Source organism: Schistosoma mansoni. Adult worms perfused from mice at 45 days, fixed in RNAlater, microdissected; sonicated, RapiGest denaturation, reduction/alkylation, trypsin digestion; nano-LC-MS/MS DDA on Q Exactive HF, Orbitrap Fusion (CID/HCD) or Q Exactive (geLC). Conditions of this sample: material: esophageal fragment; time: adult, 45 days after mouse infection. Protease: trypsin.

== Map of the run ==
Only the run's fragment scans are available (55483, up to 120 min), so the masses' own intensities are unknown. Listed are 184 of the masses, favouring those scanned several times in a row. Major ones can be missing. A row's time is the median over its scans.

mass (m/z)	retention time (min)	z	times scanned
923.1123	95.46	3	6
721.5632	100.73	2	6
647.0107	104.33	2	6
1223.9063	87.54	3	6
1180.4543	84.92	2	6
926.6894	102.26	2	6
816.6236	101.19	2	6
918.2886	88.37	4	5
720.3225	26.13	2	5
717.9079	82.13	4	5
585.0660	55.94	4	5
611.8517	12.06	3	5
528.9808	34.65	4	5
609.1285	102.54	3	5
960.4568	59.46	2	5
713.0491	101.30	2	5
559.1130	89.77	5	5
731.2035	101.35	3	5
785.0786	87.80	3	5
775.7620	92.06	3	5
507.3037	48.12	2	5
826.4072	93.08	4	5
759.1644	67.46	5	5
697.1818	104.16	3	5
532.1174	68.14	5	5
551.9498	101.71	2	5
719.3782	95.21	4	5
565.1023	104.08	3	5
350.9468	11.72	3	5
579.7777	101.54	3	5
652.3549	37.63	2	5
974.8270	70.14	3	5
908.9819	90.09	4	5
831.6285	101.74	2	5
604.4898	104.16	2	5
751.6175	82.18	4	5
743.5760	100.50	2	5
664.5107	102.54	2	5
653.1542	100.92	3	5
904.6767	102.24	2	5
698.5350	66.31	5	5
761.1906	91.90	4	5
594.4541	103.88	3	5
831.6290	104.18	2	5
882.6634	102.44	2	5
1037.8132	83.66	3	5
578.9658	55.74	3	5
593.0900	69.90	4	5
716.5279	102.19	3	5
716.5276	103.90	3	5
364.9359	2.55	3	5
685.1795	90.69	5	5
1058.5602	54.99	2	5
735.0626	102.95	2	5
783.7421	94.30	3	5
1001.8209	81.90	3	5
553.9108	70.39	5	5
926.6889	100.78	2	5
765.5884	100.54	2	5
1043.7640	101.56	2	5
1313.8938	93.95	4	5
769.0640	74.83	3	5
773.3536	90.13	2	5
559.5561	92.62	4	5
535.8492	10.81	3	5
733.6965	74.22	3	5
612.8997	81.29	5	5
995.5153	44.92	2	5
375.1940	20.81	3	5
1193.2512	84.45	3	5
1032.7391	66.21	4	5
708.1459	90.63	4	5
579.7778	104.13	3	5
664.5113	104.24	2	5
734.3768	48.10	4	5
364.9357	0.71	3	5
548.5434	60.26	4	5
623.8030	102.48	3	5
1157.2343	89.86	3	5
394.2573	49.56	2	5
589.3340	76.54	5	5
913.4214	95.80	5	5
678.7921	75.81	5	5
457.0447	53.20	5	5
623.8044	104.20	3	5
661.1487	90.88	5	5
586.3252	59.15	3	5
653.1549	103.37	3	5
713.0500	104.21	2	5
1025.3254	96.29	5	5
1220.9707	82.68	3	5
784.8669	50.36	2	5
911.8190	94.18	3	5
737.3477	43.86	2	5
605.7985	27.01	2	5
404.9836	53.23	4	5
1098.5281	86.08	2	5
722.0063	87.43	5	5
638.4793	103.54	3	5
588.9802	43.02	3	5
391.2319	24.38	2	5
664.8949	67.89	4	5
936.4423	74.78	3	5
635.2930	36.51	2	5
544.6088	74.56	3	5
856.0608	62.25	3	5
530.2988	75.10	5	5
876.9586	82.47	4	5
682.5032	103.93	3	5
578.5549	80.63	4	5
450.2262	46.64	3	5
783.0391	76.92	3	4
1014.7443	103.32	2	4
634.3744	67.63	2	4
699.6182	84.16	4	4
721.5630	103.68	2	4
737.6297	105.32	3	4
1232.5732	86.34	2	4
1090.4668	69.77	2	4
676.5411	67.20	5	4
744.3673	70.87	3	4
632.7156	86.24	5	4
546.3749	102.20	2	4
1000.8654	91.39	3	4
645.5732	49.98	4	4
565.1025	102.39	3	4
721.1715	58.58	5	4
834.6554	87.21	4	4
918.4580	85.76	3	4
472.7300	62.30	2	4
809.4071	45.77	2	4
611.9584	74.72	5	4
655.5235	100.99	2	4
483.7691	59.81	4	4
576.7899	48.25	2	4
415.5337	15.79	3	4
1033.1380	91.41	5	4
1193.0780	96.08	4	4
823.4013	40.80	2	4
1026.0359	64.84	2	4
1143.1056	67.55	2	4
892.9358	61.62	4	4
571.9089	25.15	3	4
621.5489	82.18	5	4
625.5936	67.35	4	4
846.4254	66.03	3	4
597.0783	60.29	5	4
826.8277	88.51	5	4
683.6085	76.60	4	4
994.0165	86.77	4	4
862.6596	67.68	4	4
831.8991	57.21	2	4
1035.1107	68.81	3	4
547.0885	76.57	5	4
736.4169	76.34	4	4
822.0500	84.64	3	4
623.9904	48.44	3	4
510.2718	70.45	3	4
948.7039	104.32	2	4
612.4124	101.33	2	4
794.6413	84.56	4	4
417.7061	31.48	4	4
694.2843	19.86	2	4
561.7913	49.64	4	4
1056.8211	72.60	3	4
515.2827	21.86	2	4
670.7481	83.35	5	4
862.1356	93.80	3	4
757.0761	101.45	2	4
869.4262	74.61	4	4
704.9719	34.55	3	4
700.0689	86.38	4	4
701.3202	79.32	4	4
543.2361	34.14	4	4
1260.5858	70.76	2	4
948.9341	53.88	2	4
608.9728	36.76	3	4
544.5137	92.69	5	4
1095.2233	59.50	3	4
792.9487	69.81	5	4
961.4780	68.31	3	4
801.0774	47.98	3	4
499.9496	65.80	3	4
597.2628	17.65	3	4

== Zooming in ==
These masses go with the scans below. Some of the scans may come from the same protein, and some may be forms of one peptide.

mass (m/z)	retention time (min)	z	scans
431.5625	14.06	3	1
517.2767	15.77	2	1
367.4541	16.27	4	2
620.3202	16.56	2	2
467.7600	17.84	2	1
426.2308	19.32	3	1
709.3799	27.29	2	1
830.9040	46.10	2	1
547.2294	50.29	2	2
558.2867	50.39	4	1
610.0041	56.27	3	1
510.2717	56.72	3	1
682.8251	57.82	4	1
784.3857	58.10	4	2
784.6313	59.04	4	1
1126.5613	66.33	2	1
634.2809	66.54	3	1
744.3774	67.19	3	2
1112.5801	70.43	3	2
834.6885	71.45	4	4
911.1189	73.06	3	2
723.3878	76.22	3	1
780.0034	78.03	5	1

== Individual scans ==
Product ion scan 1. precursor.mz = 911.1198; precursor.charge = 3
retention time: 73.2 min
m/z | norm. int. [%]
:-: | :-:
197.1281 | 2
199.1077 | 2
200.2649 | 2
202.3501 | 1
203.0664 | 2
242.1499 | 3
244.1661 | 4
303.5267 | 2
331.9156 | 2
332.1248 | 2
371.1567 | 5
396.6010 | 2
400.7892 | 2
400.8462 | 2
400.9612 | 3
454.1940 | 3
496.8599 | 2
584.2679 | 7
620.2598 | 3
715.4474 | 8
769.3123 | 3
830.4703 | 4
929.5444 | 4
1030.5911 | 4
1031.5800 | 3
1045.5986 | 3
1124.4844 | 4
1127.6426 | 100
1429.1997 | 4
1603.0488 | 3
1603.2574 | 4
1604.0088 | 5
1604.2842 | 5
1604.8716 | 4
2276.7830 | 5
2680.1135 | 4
Top hit: DSFPSGNLDSPTGDTIPTVDNISILR
Probability correct: 60%
Peak identities:
  199.1077 int(PT)
  203.0664 b2
  332.1248 b3-H2O
  371.1567 int(PTGD)
  584.2679 int(PSGNLD)
  715.4474 y6
  830.4703 y7
  929.5444 y8
  1030.5911 y9
  1127.6426 y10

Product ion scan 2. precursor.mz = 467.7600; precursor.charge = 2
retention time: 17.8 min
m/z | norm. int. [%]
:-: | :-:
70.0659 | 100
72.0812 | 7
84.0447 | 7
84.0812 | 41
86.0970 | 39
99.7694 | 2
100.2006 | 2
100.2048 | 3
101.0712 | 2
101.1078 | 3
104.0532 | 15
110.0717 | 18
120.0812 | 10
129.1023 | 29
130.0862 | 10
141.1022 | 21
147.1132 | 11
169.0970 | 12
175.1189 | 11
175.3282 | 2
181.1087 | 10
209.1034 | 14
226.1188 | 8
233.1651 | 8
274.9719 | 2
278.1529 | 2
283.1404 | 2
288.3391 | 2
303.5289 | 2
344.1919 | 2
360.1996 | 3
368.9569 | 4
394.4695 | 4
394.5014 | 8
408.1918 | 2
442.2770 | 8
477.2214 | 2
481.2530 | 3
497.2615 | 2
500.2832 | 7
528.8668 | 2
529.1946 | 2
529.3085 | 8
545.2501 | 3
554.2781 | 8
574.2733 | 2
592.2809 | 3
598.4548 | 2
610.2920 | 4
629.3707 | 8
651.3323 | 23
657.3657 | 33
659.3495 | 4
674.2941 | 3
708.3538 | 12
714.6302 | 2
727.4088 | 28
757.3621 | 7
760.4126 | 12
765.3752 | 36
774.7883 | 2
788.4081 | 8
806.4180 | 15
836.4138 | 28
Top hit: SRVVSQMK
Probability correct: 90%
Peak identities:
  72.0812 V immonium
  84.0447 Q-NH3 immonium
  84.0812 K-NH3 immonium
  101.0712 Q immonium
  101.1078 K immonium
  104.0532 M immonium
  129.1023 y1-H2O
  130.0862 y1-NH3
  147.1132 y1
  278.1529 y2
  442.2770 b4
  529.3085 b5
  629.3707 a6
  657.3657 b6
  760.4126 a7
  788.4081 b7

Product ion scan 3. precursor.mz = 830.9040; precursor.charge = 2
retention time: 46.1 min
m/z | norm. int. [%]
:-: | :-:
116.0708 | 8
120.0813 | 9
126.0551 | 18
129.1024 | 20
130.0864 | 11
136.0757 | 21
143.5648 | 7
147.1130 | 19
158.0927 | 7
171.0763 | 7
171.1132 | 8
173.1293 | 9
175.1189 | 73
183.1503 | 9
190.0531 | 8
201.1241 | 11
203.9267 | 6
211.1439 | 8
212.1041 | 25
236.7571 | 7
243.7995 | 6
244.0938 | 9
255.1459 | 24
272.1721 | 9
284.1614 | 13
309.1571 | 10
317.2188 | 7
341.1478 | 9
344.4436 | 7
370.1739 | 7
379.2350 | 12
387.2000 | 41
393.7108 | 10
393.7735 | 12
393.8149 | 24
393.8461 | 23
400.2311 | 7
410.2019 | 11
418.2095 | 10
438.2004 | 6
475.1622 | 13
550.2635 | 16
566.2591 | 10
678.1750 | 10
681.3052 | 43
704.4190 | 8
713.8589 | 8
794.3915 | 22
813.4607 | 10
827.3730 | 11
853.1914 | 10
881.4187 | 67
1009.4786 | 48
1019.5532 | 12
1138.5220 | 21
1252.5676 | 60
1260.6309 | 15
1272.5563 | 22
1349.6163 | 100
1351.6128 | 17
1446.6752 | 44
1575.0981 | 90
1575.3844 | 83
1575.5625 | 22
Top hit: LTPPNEQSIMYPDR
Probability correct: 99%
Peak identities:
  136.0757 Y immonium
  158.0927 y1-NH3
  173.1293 int(SI-CO)
  175.1189 y1
  201.1241 int(SI)
  212.1041 int(PN)
  244.0938 int(NE)
  309.1571 int(PPN)
  341.1478 int(PNE)
  370.1739 y3-NH3
  387.2000 y3
  410.2019 int(TPPN)
  438.2004 int(PPNE)
  550.2635 y4
  566.2591 int(PPNEQ)
  681.3052 y5
  794.3915 y6
  881.4187 y7
  1009.4786 y8
  1138.5220 y9
  1252.5676 y10
  1349.6163 y11
  1446.6752 y12

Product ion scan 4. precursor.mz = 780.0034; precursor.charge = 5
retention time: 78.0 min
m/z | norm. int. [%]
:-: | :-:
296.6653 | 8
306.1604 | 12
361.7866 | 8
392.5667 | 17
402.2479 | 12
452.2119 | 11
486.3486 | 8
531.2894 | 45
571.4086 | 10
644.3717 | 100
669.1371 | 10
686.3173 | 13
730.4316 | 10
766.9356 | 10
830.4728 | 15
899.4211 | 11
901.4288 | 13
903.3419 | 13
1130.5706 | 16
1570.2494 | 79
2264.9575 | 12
Top hit: KDDAQQVNPPKFFLIEDMANLTHLNDASVLENLR
Probability correct: 60%
Peak identities:
  402.2479 y3
  531.2894 y4
  644.3717 y5
  686.3173 b6
  730.4316 int(PPKFFL)
  830.4728 y7
  899.4211 b8
  1130.5706 y10

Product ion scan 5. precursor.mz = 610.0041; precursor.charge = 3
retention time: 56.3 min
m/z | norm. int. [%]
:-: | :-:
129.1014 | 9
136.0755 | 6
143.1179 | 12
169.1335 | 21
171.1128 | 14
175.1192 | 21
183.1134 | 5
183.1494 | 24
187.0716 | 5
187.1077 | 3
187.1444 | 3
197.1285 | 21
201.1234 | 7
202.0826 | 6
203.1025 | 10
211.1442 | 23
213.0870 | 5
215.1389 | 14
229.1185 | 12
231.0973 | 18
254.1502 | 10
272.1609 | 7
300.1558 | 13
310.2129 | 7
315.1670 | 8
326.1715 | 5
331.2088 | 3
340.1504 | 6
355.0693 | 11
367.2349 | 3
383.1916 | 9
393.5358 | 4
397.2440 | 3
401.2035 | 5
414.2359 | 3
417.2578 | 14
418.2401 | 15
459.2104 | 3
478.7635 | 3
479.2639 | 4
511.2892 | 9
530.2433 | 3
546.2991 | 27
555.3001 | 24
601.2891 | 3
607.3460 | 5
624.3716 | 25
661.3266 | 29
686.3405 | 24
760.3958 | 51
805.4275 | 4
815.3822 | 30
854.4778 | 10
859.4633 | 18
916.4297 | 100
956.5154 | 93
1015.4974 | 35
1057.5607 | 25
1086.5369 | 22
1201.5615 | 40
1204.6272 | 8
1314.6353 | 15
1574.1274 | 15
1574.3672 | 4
Top hit: PLVSNLFTPVVDEGGKR
Probability correct: 99%
Peak identities:
  175.1192 y1
  183.1494 a2
  211.1442 b2
  310.2129 b3
  315.1670 int(SNL)
  397.2440 b4
  414.2359 int(LVSN)
  417.2578 y4
  478.7635 y9 2+
  511.2892 b5
  546.2991 y5
  607.3460 b6-NH3
  624.3716 b6
  661.3266 y6
  760.3958 y7
  854.4778 b8-H2O
  859.4633 y8
  956.5154 y9
  1057.5607 y10
  1204.6272 y11

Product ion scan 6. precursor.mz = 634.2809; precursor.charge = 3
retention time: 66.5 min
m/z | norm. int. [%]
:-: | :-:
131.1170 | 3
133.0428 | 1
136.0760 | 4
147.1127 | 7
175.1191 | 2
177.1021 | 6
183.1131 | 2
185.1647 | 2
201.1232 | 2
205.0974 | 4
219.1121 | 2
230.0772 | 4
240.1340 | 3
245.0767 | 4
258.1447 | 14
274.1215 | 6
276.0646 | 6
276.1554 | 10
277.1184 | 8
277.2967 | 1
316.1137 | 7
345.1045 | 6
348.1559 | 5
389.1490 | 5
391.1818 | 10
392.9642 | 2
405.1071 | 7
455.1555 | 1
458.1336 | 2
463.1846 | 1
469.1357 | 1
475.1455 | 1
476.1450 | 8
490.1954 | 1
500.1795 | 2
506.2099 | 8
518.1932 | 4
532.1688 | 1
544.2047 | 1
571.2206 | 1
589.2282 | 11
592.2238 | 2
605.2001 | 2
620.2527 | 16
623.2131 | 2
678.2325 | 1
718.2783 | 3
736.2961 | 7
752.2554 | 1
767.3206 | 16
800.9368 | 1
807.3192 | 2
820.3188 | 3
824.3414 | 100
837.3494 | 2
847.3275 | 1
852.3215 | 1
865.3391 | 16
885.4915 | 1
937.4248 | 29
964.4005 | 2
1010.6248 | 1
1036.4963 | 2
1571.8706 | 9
Top hit: LC(+57.02)DEAFEVLGFNDDEK
Probability correct: 99%
Peak identities:
  133.0428 C(cam) immonium
  147.1127 y1
  177.1021 int(GF-CO)
  205.0974 int(GF)
  219.1121 int(AF)
  230.0772 int(ND)
  245.0767 int(DE)
  258.1447 y2-H2O
  274.1215 b2
  276.0646 int(C(+57.02)D)
  276.1554 y2
  277.1184 int(FE)
  316.1137 int(DEA)
  345.1045 int(NDD)
  348.1559 int(EAF)
  389.1490 b3
  391.1818 y3
  405.1071 int(C(+57.02)DE)
  463.1846 int(DEAF)
  476.1450 int(C(+57.02)DEA)
  490.1954 a4
  500.1795 b4-H2O
  506.2099 y4
  518.1932 b4
  571.2206 b5-H2O
  589.2282 b5
  620.2527 y5
  736.2961 b6
  767.3206 y6
  807.3192 y7-NH3
  824.3414 y7
  837.3494 a7
  847.3275 b7-H2O
  865.3391 b7
  937.4248 y8
  964.4005 b8
  1036.4963 y9

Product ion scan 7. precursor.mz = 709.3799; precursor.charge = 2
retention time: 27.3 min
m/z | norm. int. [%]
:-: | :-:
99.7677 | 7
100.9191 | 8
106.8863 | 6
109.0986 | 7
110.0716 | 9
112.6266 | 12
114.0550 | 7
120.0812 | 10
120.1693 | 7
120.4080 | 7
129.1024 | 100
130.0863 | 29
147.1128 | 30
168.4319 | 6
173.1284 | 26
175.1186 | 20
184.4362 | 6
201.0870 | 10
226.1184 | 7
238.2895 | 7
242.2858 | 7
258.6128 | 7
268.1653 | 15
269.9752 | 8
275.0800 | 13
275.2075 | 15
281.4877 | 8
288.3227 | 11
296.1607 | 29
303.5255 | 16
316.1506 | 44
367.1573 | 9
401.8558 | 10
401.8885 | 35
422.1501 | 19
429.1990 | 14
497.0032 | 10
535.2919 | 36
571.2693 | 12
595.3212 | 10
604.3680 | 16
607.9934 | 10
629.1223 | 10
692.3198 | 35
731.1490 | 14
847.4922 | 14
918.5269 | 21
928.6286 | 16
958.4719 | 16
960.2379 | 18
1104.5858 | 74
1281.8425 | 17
Top hit: (+42.01)-ASIDAADKSEIKK
Probability correct: 99%
Peak identities:
  114.0550 b1
  129.1024 y1-H2O
  130.0863 y1-NH3
  147.1128 y1
  201.0870 b2
  275.2075 y2
  296.1607 b3-H2O
  316.1506 int(SID)
  429.1990 b4
  571.2693 b6
  604.3680 y5
  847.4922 y7
  918.5269 y8
  1104.5858 y10

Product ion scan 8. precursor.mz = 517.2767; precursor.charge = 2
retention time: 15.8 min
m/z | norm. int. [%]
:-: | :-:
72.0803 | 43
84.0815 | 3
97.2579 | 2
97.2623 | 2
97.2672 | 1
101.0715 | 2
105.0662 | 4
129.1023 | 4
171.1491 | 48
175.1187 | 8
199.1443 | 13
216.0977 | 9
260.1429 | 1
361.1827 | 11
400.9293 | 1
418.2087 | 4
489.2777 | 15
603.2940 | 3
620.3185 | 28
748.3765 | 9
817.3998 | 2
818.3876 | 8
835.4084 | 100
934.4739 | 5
Top hit: VVSQMKGER
Probability correct: 99%
Peak identities:
  72.0803 V immonium
  84.0815 K-NH3 immonium
  101.0715 Q immonium
  171.1491 a2
  175.1187 y1
  199.1443 b2
  216.0977 int(SQ)
  260.1429 int(MK)
  361.1827 y3
  418.2087 y7 2+
  489.2777 y4
  603.2940 y5-NH3
  620.3185 y5
  748.3765 y6
  817.3998 y7-H2O
  818.3876 y7-NH3
  835.4084 y7
  934.4739 y8

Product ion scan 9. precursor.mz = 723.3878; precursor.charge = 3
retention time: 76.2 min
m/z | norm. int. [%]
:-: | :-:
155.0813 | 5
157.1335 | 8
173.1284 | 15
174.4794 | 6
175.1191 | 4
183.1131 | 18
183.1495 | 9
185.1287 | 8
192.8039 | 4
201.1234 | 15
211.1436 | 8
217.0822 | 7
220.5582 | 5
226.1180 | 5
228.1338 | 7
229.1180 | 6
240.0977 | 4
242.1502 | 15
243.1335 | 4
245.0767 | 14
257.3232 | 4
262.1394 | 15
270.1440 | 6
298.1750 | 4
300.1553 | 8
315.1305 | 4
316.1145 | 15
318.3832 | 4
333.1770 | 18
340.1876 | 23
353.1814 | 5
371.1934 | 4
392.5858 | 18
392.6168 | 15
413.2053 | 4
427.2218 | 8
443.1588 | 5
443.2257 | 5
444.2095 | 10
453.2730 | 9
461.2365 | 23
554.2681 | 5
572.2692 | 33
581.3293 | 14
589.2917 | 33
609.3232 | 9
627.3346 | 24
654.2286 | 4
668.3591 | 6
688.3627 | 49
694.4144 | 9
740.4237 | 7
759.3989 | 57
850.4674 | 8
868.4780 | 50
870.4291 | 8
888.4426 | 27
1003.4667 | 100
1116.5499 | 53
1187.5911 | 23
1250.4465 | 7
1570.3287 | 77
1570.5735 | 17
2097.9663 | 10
Top hit: VTSPIELQIAIDEAVQQADK
Probability correct: 99%
Peak identities:
  157.1335 int(IA-CO)
  173.1284 a2
  183.1131 b2-H2O
  183.1495 int(PI-CO)
  185.1287 int(IA)
  201.1234 b2
  211.1436 int(PI)
  217.0822 int(DE-CO)
  228.1338 int(VQ)
  229.1180 int(ID)
  242.1502 int(LQ)
  243.1335 int(IE)
  245.0767 int(DE)
  262.1394 y2
  270.1440 b3-H2O
  298.1750 int(SPI)
  300.1553 int(AID)
  315.1305 int(QAD)
  316.1145 int(DEA)
  333.1770 y3
  340.1876 int(PIE)
  353.1814 int(ELQ-H2O)
  371.1934 int(ELQ)
  427.2218 int(SPIE)
  443.2257 y4-H2O
  444.2095 y4-NH3
  453.2730 int(PIEL)
  461.2365 y4
  572.2692 y5-NH3
  581.3293 int(PIELQ)
  589.2917 y5
  609.3232 b6-H2O
  627.3346 b6
  688.3627 y6
  694.4144 int(PIELQI)
  740.4237 b7
  759.3989 y7
  850.4674 b8-H2O
  868.4780 b8
  870.4291 y8-H2O
  888.4426 y8
  1003.4667 y9
  1116.5499 y10
  1187.5911 y11

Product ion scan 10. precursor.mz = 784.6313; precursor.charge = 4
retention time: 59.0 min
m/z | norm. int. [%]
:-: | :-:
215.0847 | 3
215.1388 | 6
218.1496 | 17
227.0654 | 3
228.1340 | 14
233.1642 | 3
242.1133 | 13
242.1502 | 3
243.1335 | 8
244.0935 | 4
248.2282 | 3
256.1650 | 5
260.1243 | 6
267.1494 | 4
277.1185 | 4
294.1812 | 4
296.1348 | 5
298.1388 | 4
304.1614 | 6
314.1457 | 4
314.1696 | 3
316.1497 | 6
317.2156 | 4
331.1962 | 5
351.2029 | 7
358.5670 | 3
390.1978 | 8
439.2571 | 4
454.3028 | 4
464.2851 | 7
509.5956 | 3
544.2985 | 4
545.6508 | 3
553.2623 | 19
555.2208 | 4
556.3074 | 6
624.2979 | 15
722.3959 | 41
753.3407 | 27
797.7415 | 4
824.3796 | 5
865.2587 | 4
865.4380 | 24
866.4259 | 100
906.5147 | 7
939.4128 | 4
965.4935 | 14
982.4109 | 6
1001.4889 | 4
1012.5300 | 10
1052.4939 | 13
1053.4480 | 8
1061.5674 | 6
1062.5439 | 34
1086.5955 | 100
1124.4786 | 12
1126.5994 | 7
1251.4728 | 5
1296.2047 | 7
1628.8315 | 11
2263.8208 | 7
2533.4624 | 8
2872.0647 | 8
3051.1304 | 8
Top hit: EDDDSSKKGTLEDQIVQANPVLEAYGN(+0.98)AK
Probability correct: 90%
Peak identities:
  218.1496 y2
  227.0654 b2-H2O
  244.0935 int(GN(+0.98)A)
  314.1457 int(QAN)
  314.1696 int(LEA)
  316.1497 y3-NH3
  390.1978 y4
  439.2571 int(PVLE)
  553.2623 y5
  624.2979 y6
  753.3407 y7
  866.4259 y8
  965.4935 y9
  1062.5439 y10

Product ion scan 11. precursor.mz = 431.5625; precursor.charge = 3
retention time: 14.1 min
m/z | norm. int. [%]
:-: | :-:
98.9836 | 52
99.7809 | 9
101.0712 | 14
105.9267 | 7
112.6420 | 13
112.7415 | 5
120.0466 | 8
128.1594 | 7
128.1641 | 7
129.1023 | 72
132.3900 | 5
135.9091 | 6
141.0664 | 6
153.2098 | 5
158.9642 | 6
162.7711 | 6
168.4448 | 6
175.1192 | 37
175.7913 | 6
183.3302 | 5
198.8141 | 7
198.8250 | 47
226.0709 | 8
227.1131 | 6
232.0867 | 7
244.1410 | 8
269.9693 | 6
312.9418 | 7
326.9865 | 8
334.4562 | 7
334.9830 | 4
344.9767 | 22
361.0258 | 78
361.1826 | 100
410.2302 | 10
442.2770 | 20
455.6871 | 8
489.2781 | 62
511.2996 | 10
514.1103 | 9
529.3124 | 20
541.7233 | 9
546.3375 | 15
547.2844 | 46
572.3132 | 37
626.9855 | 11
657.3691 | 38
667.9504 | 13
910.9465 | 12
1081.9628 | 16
Relative to scan 8, the neutral mass is about 259.13 Da heavier. Recurring here: scan 8's y1, y3 and y4.
Top hit: SRVVSQM(+15.99)KGER
Probability correct: 99%
Peak identities:
  101.0712 Q immonium
  175.1192 y1
  227.1131 b2-NH3
  244.1410 b2
  361.1826 y3
  410.2302 p-CH4SO 3+
  442.2770 b4
  489.2781 y4
  511.2996 b5-H2O
  529.3124 b5
  572.3132 y5-CH4SO
  657.3691 b6

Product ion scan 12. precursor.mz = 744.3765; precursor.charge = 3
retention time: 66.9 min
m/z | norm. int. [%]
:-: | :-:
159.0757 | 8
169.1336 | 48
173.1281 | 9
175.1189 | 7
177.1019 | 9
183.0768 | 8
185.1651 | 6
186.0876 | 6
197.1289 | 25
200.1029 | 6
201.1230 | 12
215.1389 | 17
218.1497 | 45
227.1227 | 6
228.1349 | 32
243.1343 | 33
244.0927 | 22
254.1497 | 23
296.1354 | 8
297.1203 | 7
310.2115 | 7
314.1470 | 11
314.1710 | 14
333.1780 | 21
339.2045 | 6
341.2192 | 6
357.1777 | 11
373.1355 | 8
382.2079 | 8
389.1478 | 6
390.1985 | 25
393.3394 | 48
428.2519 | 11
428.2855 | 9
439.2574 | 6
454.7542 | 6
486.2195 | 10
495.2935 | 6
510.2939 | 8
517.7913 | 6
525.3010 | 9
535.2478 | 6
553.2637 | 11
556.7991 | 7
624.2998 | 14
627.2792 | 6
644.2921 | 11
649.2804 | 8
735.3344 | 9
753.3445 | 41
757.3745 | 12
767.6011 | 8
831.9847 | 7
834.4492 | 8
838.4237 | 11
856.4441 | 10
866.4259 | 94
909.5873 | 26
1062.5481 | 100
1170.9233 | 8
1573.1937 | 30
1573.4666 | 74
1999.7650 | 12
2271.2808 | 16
Against scan 10, this peptide measures about 904.39 Da lighter. The peaks in common include scan 10's y2, y4, y5, y6, y7, y8 and y10.
Top hit: GTLEDQIVQANPVLEAYGN(+0.98)AK
Probability correct: 99%
Peak identities:
  159.0757 b2
  169.1336 int(PV-CO)
  186.0876 int(AN)
  197.1289 int(PV)
  200.1029 int(QA)
  201.1230 y2-NH3
  215.1389 int(TL)
  218.1497 y2
  228.1349 int(VQ)
  243.1343 int(LE)
  244.0927 int(DQ)
  254.1497 b3-H2O
  310.2115 int(PVL)
  314.1470 int(QAN)
  314.1710 int(LEA)
  333.1780 y3
  341.2192 int(QIV)
  357.1777 int(DQI)
  373.1355 int(EDQ)
  382.2079 int(ANPV)
  390.1985 y4
  439.2574 int(PVLE)
  486.2195 int(LEDQ)
  510.2939 int(PVLEA)
  553.2637 y5
  624.2998 y6
  644.2921 b6
  735.3344 y7-H2O
  753.3445 y7
  757.3745 b7
  838.4237 b8-H2O
  856.4441 b8
  866.4259 y8
  1062.5481 y10

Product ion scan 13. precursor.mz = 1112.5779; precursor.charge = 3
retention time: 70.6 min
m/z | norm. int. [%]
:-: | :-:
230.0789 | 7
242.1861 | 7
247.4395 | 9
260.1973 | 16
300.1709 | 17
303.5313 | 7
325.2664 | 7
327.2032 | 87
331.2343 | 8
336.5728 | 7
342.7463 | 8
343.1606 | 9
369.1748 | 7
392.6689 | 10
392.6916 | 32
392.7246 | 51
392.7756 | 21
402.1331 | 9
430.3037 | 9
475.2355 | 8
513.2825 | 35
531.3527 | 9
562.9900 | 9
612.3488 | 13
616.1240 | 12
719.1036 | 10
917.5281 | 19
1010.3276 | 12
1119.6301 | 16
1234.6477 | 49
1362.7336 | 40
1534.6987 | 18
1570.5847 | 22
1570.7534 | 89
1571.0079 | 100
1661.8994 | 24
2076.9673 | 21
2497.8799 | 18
Top hit: NVIWVEDEKEGYVLADIKDTTGDTITVALK
Probability correct: 90%
Peak identities:
  242.1861 y2-H2O
  260.1973 y2
  327.2032 b3
  331.2343 y3
  430.3037 y4
  513.2825 b4
  531.3527 y5
  612.3488 b5
  917.5281 y9
  1119.6301 y11
  1234.6477 y12
  1362.7336 y13
  1661.8994 y16

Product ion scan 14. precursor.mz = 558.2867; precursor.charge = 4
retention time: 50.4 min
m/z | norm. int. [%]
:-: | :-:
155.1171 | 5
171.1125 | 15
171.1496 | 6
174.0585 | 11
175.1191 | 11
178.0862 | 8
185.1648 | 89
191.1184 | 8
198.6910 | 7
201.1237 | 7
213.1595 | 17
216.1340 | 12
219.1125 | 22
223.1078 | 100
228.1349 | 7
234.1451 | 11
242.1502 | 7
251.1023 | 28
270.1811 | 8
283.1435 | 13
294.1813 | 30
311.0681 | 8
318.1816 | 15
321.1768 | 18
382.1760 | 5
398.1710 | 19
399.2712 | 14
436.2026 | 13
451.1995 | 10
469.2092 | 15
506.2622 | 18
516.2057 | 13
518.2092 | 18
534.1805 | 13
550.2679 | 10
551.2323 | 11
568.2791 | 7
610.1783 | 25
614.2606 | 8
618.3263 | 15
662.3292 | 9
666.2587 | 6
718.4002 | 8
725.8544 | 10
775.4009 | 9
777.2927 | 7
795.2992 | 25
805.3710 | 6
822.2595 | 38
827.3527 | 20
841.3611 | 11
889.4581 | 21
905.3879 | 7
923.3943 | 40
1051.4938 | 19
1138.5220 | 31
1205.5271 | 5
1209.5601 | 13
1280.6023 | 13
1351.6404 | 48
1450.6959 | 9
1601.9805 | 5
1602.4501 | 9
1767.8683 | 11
Top hit: VISYFAVVAAASKKEDDDSSK
Probability correct: 99%
Peak identities:
  171.1125 int(AV)
  185.1648 a2
  191.1184 int(FA-CO)
  201.1237 int(IS)
  213.1595 b2
  216.1340 y2-H2O
  219.1125 int(FA)
  223.1078 int(SY-CO)
  234.1451 y2
  242.1502 int(VAA)
  251.1023 int(SY)
  270.1811 int(AVV)
  318.1816 int(FAV)
  321.1768 y3
  382.1760 int(YFA)
  398.1710 int(SYF)
  436.2026 y4
  469.2092 int(SYFA)
  551.2323 y5
  666.2587 y6
  725.8544 y14 2+
  777.2927 y7-H2O
  795.2992 y7
  889.4581 b17-NH3 2+
  905.3879 y8-H2O
  923.3943 y8
  1051.4938 y9
  1138.5220 y10
  1209.5601 y11
  1280.6023 y12
  1351.6404 y13
  1450.6959 y14
  1767.8683 y17

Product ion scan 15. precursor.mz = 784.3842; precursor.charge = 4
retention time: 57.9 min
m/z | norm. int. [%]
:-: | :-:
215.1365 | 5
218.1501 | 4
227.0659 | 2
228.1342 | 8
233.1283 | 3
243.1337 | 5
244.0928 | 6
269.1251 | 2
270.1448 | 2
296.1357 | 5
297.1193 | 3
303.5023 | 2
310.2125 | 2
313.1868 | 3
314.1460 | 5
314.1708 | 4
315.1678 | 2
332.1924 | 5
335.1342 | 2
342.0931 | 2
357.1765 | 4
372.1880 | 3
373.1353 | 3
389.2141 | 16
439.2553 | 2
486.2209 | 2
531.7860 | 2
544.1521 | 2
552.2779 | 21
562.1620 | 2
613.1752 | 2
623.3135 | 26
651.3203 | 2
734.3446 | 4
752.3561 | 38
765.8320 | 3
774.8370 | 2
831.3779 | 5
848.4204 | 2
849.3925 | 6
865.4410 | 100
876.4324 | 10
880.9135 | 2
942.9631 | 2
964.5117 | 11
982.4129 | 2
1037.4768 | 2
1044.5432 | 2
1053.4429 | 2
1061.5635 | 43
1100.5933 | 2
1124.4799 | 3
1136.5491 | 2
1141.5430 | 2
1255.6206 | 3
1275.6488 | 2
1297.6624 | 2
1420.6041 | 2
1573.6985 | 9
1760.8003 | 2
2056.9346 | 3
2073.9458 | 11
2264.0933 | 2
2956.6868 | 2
Against scan 10, the neutral mass is about 0.99 Da lighter. Recurring here: that scan's y2. Moved by the same mass: that scan's y4 to 389.2141, y5 to 552.2779, y6 to 623.3135, y7 to 752.3561, y8 to 865.4410.
Top hit: EDDDSSKKGTLEDQIVQANPVLEAYGNAK
Probability correct: 99%
Peak identities:
  218.1501 y2
  227.0659 b2-H2O
  228.1342 int(VQ)
  243.1337 int(LE)
  244.0928 int(DQ)
  310.2125 int(PVL)
  314.1460 int(QAN)
  314.1708 int(LEA)
  315.1678 y3-NH3
  332.1924 y3
  335.1342 int(YGN)
  342.0931 b3-H2O
  357.1765 int(DQI)
  372.1880 y4-NH3
  373.1353 int(EDQ)
  389.2141 y4
  439.2553 int(PVLE)
  486.2209 int(LEDQ)
  544.1521 b5-H2O
  552.2779 y5
  562.1620 b5
  623.3135 y6
  734.3446 y7-H2O
  752.3561 y7
  765.8320 b14-H2O 2+
  774.8370 b14 2+
  831.3779 b15 2+
  848.4204 y8-NH3
  865.4410 y8
  880.9135 b16 2+
  964.5117 y9
  1037.4768 b19 2+
  1044.5432 y10-NH3
  1061.5635 y10
  1420.6041 b13
  2056.9346 b19-NH3
  2073.9458 b19

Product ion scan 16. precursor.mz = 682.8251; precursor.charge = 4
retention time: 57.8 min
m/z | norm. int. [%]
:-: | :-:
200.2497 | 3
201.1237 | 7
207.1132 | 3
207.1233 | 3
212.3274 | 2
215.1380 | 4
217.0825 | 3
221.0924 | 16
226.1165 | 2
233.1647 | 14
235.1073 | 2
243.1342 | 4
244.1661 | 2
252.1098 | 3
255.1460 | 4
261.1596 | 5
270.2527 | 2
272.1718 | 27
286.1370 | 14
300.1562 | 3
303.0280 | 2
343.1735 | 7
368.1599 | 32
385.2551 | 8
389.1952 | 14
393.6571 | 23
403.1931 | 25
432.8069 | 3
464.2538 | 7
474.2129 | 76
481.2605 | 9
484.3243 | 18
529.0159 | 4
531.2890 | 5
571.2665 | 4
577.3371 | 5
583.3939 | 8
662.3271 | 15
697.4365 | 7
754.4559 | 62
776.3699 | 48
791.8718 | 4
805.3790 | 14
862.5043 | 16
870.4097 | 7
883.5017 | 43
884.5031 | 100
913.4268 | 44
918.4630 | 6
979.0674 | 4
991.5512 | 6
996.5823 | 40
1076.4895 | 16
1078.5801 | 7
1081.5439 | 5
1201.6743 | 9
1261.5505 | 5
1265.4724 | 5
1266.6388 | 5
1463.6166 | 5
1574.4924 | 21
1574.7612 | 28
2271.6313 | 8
Top hit: RGEMPPHIFSISDNAYHNMLQDR
Probability correct: 99%
Peak identities:
  286.1370 b5 2+
  343.1735 b3
  403.1931 b7 2+
  474.2129 b4
  531.2890 y4
  571.2665 b5
  662.3271 y5
  776.3699 y6
  805.3790 b7
  913.4268 y7
  918.4630 b8
  1076.4895 y8
  1463.6166 y12

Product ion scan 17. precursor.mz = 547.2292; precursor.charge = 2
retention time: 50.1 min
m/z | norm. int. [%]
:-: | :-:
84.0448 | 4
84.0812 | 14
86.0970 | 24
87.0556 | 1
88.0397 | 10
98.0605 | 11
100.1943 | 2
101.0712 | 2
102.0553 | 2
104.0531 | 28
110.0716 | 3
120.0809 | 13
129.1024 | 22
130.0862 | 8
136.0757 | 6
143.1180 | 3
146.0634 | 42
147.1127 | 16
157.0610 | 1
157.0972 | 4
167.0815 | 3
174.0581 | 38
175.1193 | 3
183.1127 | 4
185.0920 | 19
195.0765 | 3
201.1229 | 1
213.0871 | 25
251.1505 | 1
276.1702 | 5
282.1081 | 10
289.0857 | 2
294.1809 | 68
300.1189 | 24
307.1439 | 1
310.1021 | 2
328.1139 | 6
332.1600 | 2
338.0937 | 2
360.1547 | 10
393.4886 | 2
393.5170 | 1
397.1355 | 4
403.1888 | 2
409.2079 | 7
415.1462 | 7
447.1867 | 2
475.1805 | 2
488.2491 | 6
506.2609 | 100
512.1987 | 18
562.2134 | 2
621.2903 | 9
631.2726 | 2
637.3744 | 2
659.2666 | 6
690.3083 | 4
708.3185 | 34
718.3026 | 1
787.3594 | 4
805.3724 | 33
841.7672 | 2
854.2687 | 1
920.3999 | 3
Top hit: (+42.01)-MDPSDPDFK
Probability correct: 99%
Peak identities:
  84.0812 K-NH3 immonium
  88.0397 D immonium
  104.0531 M immonium
  120.0809 F immonium
  129.1024 y1-H2O
  130.0862 y1-NH3
  146.0634 a1
  147.1127 y1
  157.0972 int(PS-CO)
  167.0815 int(PS-H2O)
  174.0581 b1
  185.0920 int(PS)
  213.0871 int(DP)
  276.1702 y2-H2O
  282.1081 int(DPS-H2O)
  289.0857 b2
  294.1809 y2
  300.1189 int(DPS)
  328.1139 int(DPD)
  360.1547 int(PDF)
  403.1888 y7 2+
  409.2079 y3
  415.1462 int(DPSD)
  475.1805 int(DPDF)
  488.2491 y4-H2O
  506.2609 y4
  512.1987 int(PSDPD)
  621.2903 y5
  659.2666 int(PSDPDF)
  690.3083 y6-H2O
  708.3185 y6
  787.3594 y7-H2O
  805.3724 y7
  920.3999 y8

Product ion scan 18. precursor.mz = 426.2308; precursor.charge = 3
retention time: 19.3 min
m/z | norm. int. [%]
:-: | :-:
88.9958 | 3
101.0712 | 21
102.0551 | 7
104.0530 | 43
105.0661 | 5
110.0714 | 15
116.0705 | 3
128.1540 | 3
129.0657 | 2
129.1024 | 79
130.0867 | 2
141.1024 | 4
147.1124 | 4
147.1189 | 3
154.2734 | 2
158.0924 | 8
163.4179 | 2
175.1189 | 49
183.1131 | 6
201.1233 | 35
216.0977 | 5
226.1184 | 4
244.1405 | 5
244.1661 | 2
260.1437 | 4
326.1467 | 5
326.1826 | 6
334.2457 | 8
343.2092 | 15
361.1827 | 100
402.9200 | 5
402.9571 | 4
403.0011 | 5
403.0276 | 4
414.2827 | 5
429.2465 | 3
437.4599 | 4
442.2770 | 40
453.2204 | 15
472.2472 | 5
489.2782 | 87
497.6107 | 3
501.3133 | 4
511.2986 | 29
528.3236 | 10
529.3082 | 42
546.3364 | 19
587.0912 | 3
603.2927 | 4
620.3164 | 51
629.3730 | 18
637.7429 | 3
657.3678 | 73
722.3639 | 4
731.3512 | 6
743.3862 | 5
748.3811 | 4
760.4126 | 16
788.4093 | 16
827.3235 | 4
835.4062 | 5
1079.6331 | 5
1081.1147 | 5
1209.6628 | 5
Compared with scan 11, the neutral mass is about 16.00 Da lighter. Recurring here: scan 11's b2, b4, b5, b6, y1, y3 and y4.
Top hit: SRVVSQMKGER
Probability correct: 99%
Peak identities:
  101.0712 Q immonium
  102.0551 E immonium
  104.0530 M immonium
  158.0924 y1-NH3
  175.1189 y1
  216.0977 int(SQ)
  244.1405 b2
  260.1437 int(MK)
  326.1826 b3-NH3
  343.2092 b3
  361.1827 y3
  414.2827 a4
  442.2770 b4
  472.2472 y4-NH3
  489.2782 y4
  501.3133 a5
  511.2986 b5-H2O
  529.3082 b5
  603.2927 y5-NH3
  620.3164 y5
  629.3730 a6
  657.3678 b6
  731.3512 y6-NH3
  748.3811 y6
  760.4126 a7
  788.4093 b7
  835.4062 y7

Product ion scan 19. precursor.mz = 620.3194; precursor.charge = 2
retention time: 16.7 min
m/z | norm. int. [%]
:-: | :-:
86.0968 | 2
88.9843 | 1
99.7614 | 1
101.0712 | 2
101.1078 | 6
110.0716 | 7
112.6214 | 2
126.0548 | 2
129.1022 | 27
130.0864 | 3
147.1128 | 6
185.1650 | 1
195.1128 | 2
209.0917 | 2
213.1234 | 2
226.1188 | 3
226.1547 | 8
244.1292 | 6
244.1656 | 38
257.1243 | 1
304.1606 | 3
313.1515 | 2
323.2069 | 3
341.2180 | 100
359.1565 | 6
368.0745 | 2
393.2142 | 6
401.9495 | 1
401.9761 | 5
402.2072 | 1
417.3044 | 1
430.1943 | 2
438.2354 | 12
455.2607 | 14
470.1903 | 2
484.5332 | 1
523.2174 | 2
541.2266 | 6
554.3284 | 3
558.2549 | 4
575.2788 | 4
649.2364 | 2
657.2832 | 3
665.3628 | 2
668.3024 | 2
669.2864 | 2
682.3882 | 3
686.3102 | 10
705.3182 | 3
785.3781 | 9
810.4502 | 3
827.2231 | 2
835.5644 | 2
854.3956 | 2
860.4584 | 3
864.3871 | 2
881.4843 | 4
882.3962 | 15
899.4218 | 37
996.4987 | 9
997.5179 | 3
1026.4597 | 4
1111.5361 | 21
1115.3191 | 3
Top hit: KDDAQQVNPPK
Probability correct: 99%
Peak identities:
  101.0712 Q immonium
  101.1078 a1
  129.1022 y1-H2O
  130.0864 y1-NH3
  147.1128 y1
  195.1128 int(PP)
  226.1188 b2-H2O
  226.1547 y2-H2O
  244.1292 b2
  244.1656 y2
  257.1243 int(QQ)
  323.2069 y3-H2O
  341.2180 y3
  359.1565 b3
  430.1943 b4
  438.2354 y4-NH3
  455.2607 y4
  541.2266 b5-NH3
  554.3284 y5
  558.2549 b5
  665.3628 y6-NH3
  668.3024 b6-H2O
  669.2864 b6-NH3
  682.3882 y6
  686.3102 b6
  785.3781 b7
  810.4502 y7
  881.4843 y8
  882.3962 b8-NH3
  899.4218 b8
  1111.5361 y10

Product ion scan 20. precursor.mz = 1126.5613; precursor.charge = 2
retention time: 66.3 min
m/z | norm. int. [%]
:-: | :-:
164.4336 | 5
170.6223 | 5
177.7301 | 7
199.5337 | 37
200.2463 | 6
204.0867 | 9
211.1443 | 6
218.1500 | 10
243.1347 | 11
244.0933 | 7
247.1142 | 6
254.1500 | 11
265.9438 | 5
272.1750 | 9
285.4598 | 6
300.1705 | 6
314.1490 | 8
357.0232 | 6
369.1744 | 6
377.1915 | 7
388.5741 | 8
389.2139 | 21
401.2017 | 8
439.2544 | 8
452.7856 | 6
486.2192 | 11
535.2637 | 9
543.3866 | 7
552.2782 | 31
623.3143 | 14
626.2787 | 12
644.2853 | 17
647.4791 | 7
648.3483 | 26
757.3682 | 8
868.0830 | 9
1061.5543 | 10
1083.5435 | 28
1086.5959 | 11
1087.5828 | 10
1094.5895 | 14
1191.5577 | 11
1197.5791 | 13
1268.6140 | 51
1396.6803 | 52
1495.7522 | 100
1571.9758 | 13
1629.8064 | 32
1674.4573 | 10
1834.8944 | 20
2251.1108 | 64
Relative to scan 12, the neutral mass is about 21.00 Da heavier. The peaks in common include scan 12's b6, b7 and y2. Shifted by that mass: scan 12's y10 to 1083.5435.
Top hit: GTLEDQIVQANPVLEAYGNAK plus a sodium ion in place of a proton (+21.982 Da), site not determined
Probability correct: 90%
Peak identities:
  218.1500 y2
  243.1347 int(LE)
  244.0933 int(DQ)
  254.1500 b3-H2O
  389.2139 y4
  401.2017 b4
  486.2192 int(LEDQ)
  552.2782 y5
  623.3143 y6
  626.2787 b6-H2O
  644.2853 b6
  757.3682 b7
  1083.5435 y10
  1197.5791 y11
  1268.6140 y12
  1396.6803 y13
  1495.7522 y14
  1629.8064 b15
  1834.8944 y17-NH3

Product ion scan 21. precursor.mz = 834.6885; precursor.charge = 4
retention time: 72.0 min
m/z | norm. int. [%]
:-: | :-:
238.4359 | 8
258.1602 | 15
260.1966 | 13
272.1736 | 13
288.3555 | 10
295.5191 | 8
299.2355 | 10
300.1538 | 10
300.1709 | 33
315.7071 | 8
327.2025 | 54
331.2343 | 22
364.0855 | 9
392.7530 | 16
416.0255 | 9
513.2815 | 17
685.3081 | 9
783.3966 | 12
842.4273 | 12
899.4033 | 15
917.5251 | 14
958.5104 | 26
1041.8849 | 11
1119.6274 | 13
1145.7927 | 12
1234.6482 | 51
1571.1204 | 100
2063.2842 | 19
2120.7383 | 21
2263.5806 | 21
Same neutral mass as scan 13, in a different charge state. Shared peaks include that scan's b3, b4, y2, y3, y9, y11 and y12.
Top hit: NVIWVEDEKEGYVLADIKDTTGDTITVALK
Probability correct: 60%
Peak identities:
  260.1966 y2
  300.1538 int(LAD)
  327.2025 b3
  331.2343 y3
  513.2815 b4
  917.5251 y9
  1119.6274 y11
  1234.6482 y12

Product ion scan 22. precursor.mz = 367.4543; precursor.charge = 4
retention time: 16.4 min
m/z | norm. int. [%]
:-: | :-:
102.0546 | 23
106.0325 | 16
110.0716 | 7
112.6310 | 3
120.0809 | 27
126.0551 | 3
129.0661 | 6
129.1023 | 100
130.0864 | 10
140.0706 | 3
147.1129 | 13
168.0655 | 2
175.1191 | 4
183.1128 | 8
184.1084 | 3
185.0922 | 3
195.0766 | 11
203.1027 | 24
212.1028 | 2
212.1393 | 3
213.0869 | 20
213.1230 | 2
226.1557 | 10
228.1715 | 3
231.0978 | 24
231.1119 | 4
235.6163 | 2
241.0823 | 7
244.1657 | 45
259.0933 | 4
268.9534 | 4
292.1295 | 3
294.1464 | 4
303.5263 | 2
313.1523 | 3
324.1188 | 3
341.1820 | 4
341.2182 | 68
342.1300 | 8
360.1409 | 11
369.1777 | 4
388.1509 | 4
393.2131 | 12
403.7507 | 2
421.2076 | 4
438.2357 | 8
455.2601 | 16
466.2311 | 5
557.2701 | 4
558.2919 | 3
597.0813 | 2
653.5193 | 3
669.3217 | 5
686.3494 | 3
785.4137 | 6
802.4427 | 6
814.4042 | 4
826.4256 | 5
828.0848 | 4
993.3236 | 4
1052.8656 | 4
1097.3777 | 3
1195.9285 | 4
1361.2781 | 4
Against scan 19, this peptide measures about 227.16 Da heavier. Recurring here: that scan's y1, y2, y3 and y4. Moved by the same mass: scan 19's b5 to 785.4137 (b7 here).
Top hit: VKKDDAQQVNPPK
Probability correct: 99%
Peak identities:
  129.1023 y1-H2O
  130.0864 y1-NH3
  147.1129 y1
  226.1557 y2-H2O
  228.1715 b2
  244.1657 y2
  341.2182 y3
  393.2131 b7 2+
  438.2357 y4-NH3
  455.2601 y4
  785.4137 b7

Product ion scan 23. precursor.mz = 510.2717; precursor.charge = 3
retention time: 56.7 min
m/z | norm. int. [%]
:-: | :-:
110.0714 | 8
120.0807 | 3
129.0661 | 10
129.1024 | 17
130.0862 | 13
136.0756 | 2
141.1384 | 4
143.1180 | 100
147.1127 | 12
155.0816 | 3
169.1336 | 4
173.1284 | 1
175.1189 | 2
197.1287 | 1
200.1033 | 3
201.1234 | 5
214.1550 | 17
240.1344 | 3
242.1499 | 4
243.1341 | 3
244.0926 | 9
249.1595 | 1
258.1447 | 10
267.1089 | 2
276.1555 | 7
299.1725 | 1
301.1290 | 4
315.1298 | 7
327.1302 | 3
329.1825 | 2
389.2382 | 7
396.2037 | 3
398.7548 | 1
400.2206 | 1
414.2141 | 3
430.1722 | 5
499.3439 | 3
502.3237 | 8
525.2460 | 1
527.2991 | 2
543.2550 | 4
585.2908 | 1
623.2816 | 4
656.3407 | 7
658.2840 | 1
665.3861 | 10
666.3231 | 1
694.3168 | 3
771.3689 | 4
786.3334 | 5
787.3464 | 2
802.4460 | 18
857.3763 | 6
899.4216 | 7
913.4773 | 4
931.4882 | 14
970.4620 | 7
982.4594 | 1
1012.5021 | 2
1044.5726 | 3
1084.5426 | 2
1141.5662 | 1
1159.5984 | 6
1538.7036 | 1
Top hit: (+57.02)-IAGADIEHYLLEK
Probability correct: 75%
Peak identities:
  110.0714 H immonium
  129.0661 int(AG)
  129.1024 y1-H2O
  130.0862 y1-NH3
  136.0756 Y immonium
  143.1180 a1
  147.1127 y1
  200.1033 int(AGA)
  214.1550 a2
  242.1499 b2
  243.1341 int(IE)
  244.0926 int(GAD)
  258.1447 y2-H2O
  267.1089 int(EH)
  276.1555 y2
  299.1725 b3
  301.1290 int(HY)
  315.1298 int(AGAD)
  389.2382 y3
  414.2141 int(HYL)
  430.1722 int(EHY)
  502.3237 y4
  527.2991 int(HYLL)
  543.2550 int(IEHY)
  665.3861 y5
  802.4460 y6
  913.4773 y7-H2O
  931.4882 y7
  1044.5726 y8
  1159.5984 y9

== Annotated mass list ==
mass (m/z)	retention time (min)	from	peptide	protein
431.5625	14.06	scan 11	SRVVSQM(+15.99)KGER	Paramyosin (A0A3Q0KIP4)
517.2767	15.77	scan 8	VVSQMKGER	Paramyosin (A0A3Q0KIP4)
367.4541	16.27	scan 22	VKKDDAQQVNPPK	Paramyosin (A0A3Q0KIP4)
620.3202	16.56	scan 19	KDDAQQVNPPK	Paramyosin (A0A3Q0KIP4)
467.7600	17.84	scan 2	SRVVSQMK	Paramyosin (A0A3Q0KIP4)
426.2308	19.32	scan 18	SRVVSQMKGER	Paramyosin (A0A3Q0KIP4)
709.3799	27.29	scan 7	(+42.01)-ASIDAADKSEIKK	Putative camp-regulated phosphoprotein (G4VC17)
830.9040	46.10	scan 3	LTPPNEQSIMYPDR	Phosphoacetylglucosamine mutase (A0A3Q0KQQ5)
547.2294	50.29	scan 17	(+42.01)-MDPSDPDFK	Paramyosin (A0A3Q0KIP4)
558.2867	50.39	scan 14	VISYFAVVAAASKKEDDDSSK	Paramyosin (A0A3Q0KIP4)
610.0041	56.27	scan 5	PLVSNLFTPVVDEGGKR	a variant or close relative of Paramyosin (A0A3Q0KIP4)
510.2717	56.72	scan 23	(+57.02)-IAGADIEHYLLEK (uncertain)	Paramyosin (A0A3Q0KIP4), if the peptide is right
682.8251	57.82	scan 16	RGEMPPHIFSISDNAYHNMLQDR	Paramyosin (A0A3Q0KIP4)
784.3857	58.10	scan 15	EDDDSSKKGTLEDQIVQANPVLEAYGNAK	Paramyosin (A0A3Q0KIP4)
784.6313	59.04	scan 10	EDDDSSKKGTLEDQIVQANPVLEAYGN(+0.98)AK	Paramyosin (A0A3Q0KIP4)
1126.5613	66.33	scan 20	GTLEDQIVQANPVLEAYGNAK with a sodium ion in place of a proton (+21.982 Da) (unlocalised)	Paramyosin (A0A3Q0KIP4)
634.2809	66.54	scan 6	LC(+57.02)DEAFEVLGFNDDEK	Paramyosin (A0A3Q0KIP4)
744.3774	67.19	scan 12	GTLEDQIVQANPVLEAYGN(+0.98)AK	Paramyosin (A0A3Q0KIP4)
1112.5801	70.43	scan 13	NVIWVEDEKEGYVLADIKDTTGDTITVALK	Paramyosin (A0A3Q0KIP4)
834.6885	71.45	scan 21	NVIWVEDEKEGYVLADIKDTTGDTITVALK (uncertain)	Paramyosin (A0A3Q0KIP4), if the peptide is right
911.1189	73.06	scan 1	DSFPSGNLDSPTGDTIPTVDNISILR (uncertain)	Putative camp-regulated phosphoprotein (G4VC17), if the peptide is right
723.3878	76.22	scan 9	VTSPIELQIAIDEAVQQADK	Phosphoacetylglucosamine mutase (A0A3Q0KQQ5)
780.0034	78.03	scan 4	KDDAQQVNPPKFFLIEDMANLTHLNDASVLENLR (uncertain)	Paramyosin (A0A3Q0KIP4), if the peptide is right

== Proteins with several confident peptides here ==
- Scans 2, 5, 6, 8, 10, 11, 12, 13, 14, 15, 16, 17, 18, 19, 20 and 22: 13 peptides of Paramyosin (A0A3Q0KIP4) or of its close relatives. Scans 4, 21 and 23 may belong here too.
- Scans 3 and 9: 2 peptides of Phosphoacetylglucosamine mutase (A0A3Q0KQQ5). These scans cover residues 276-289 and 508-527 of its 593 residues.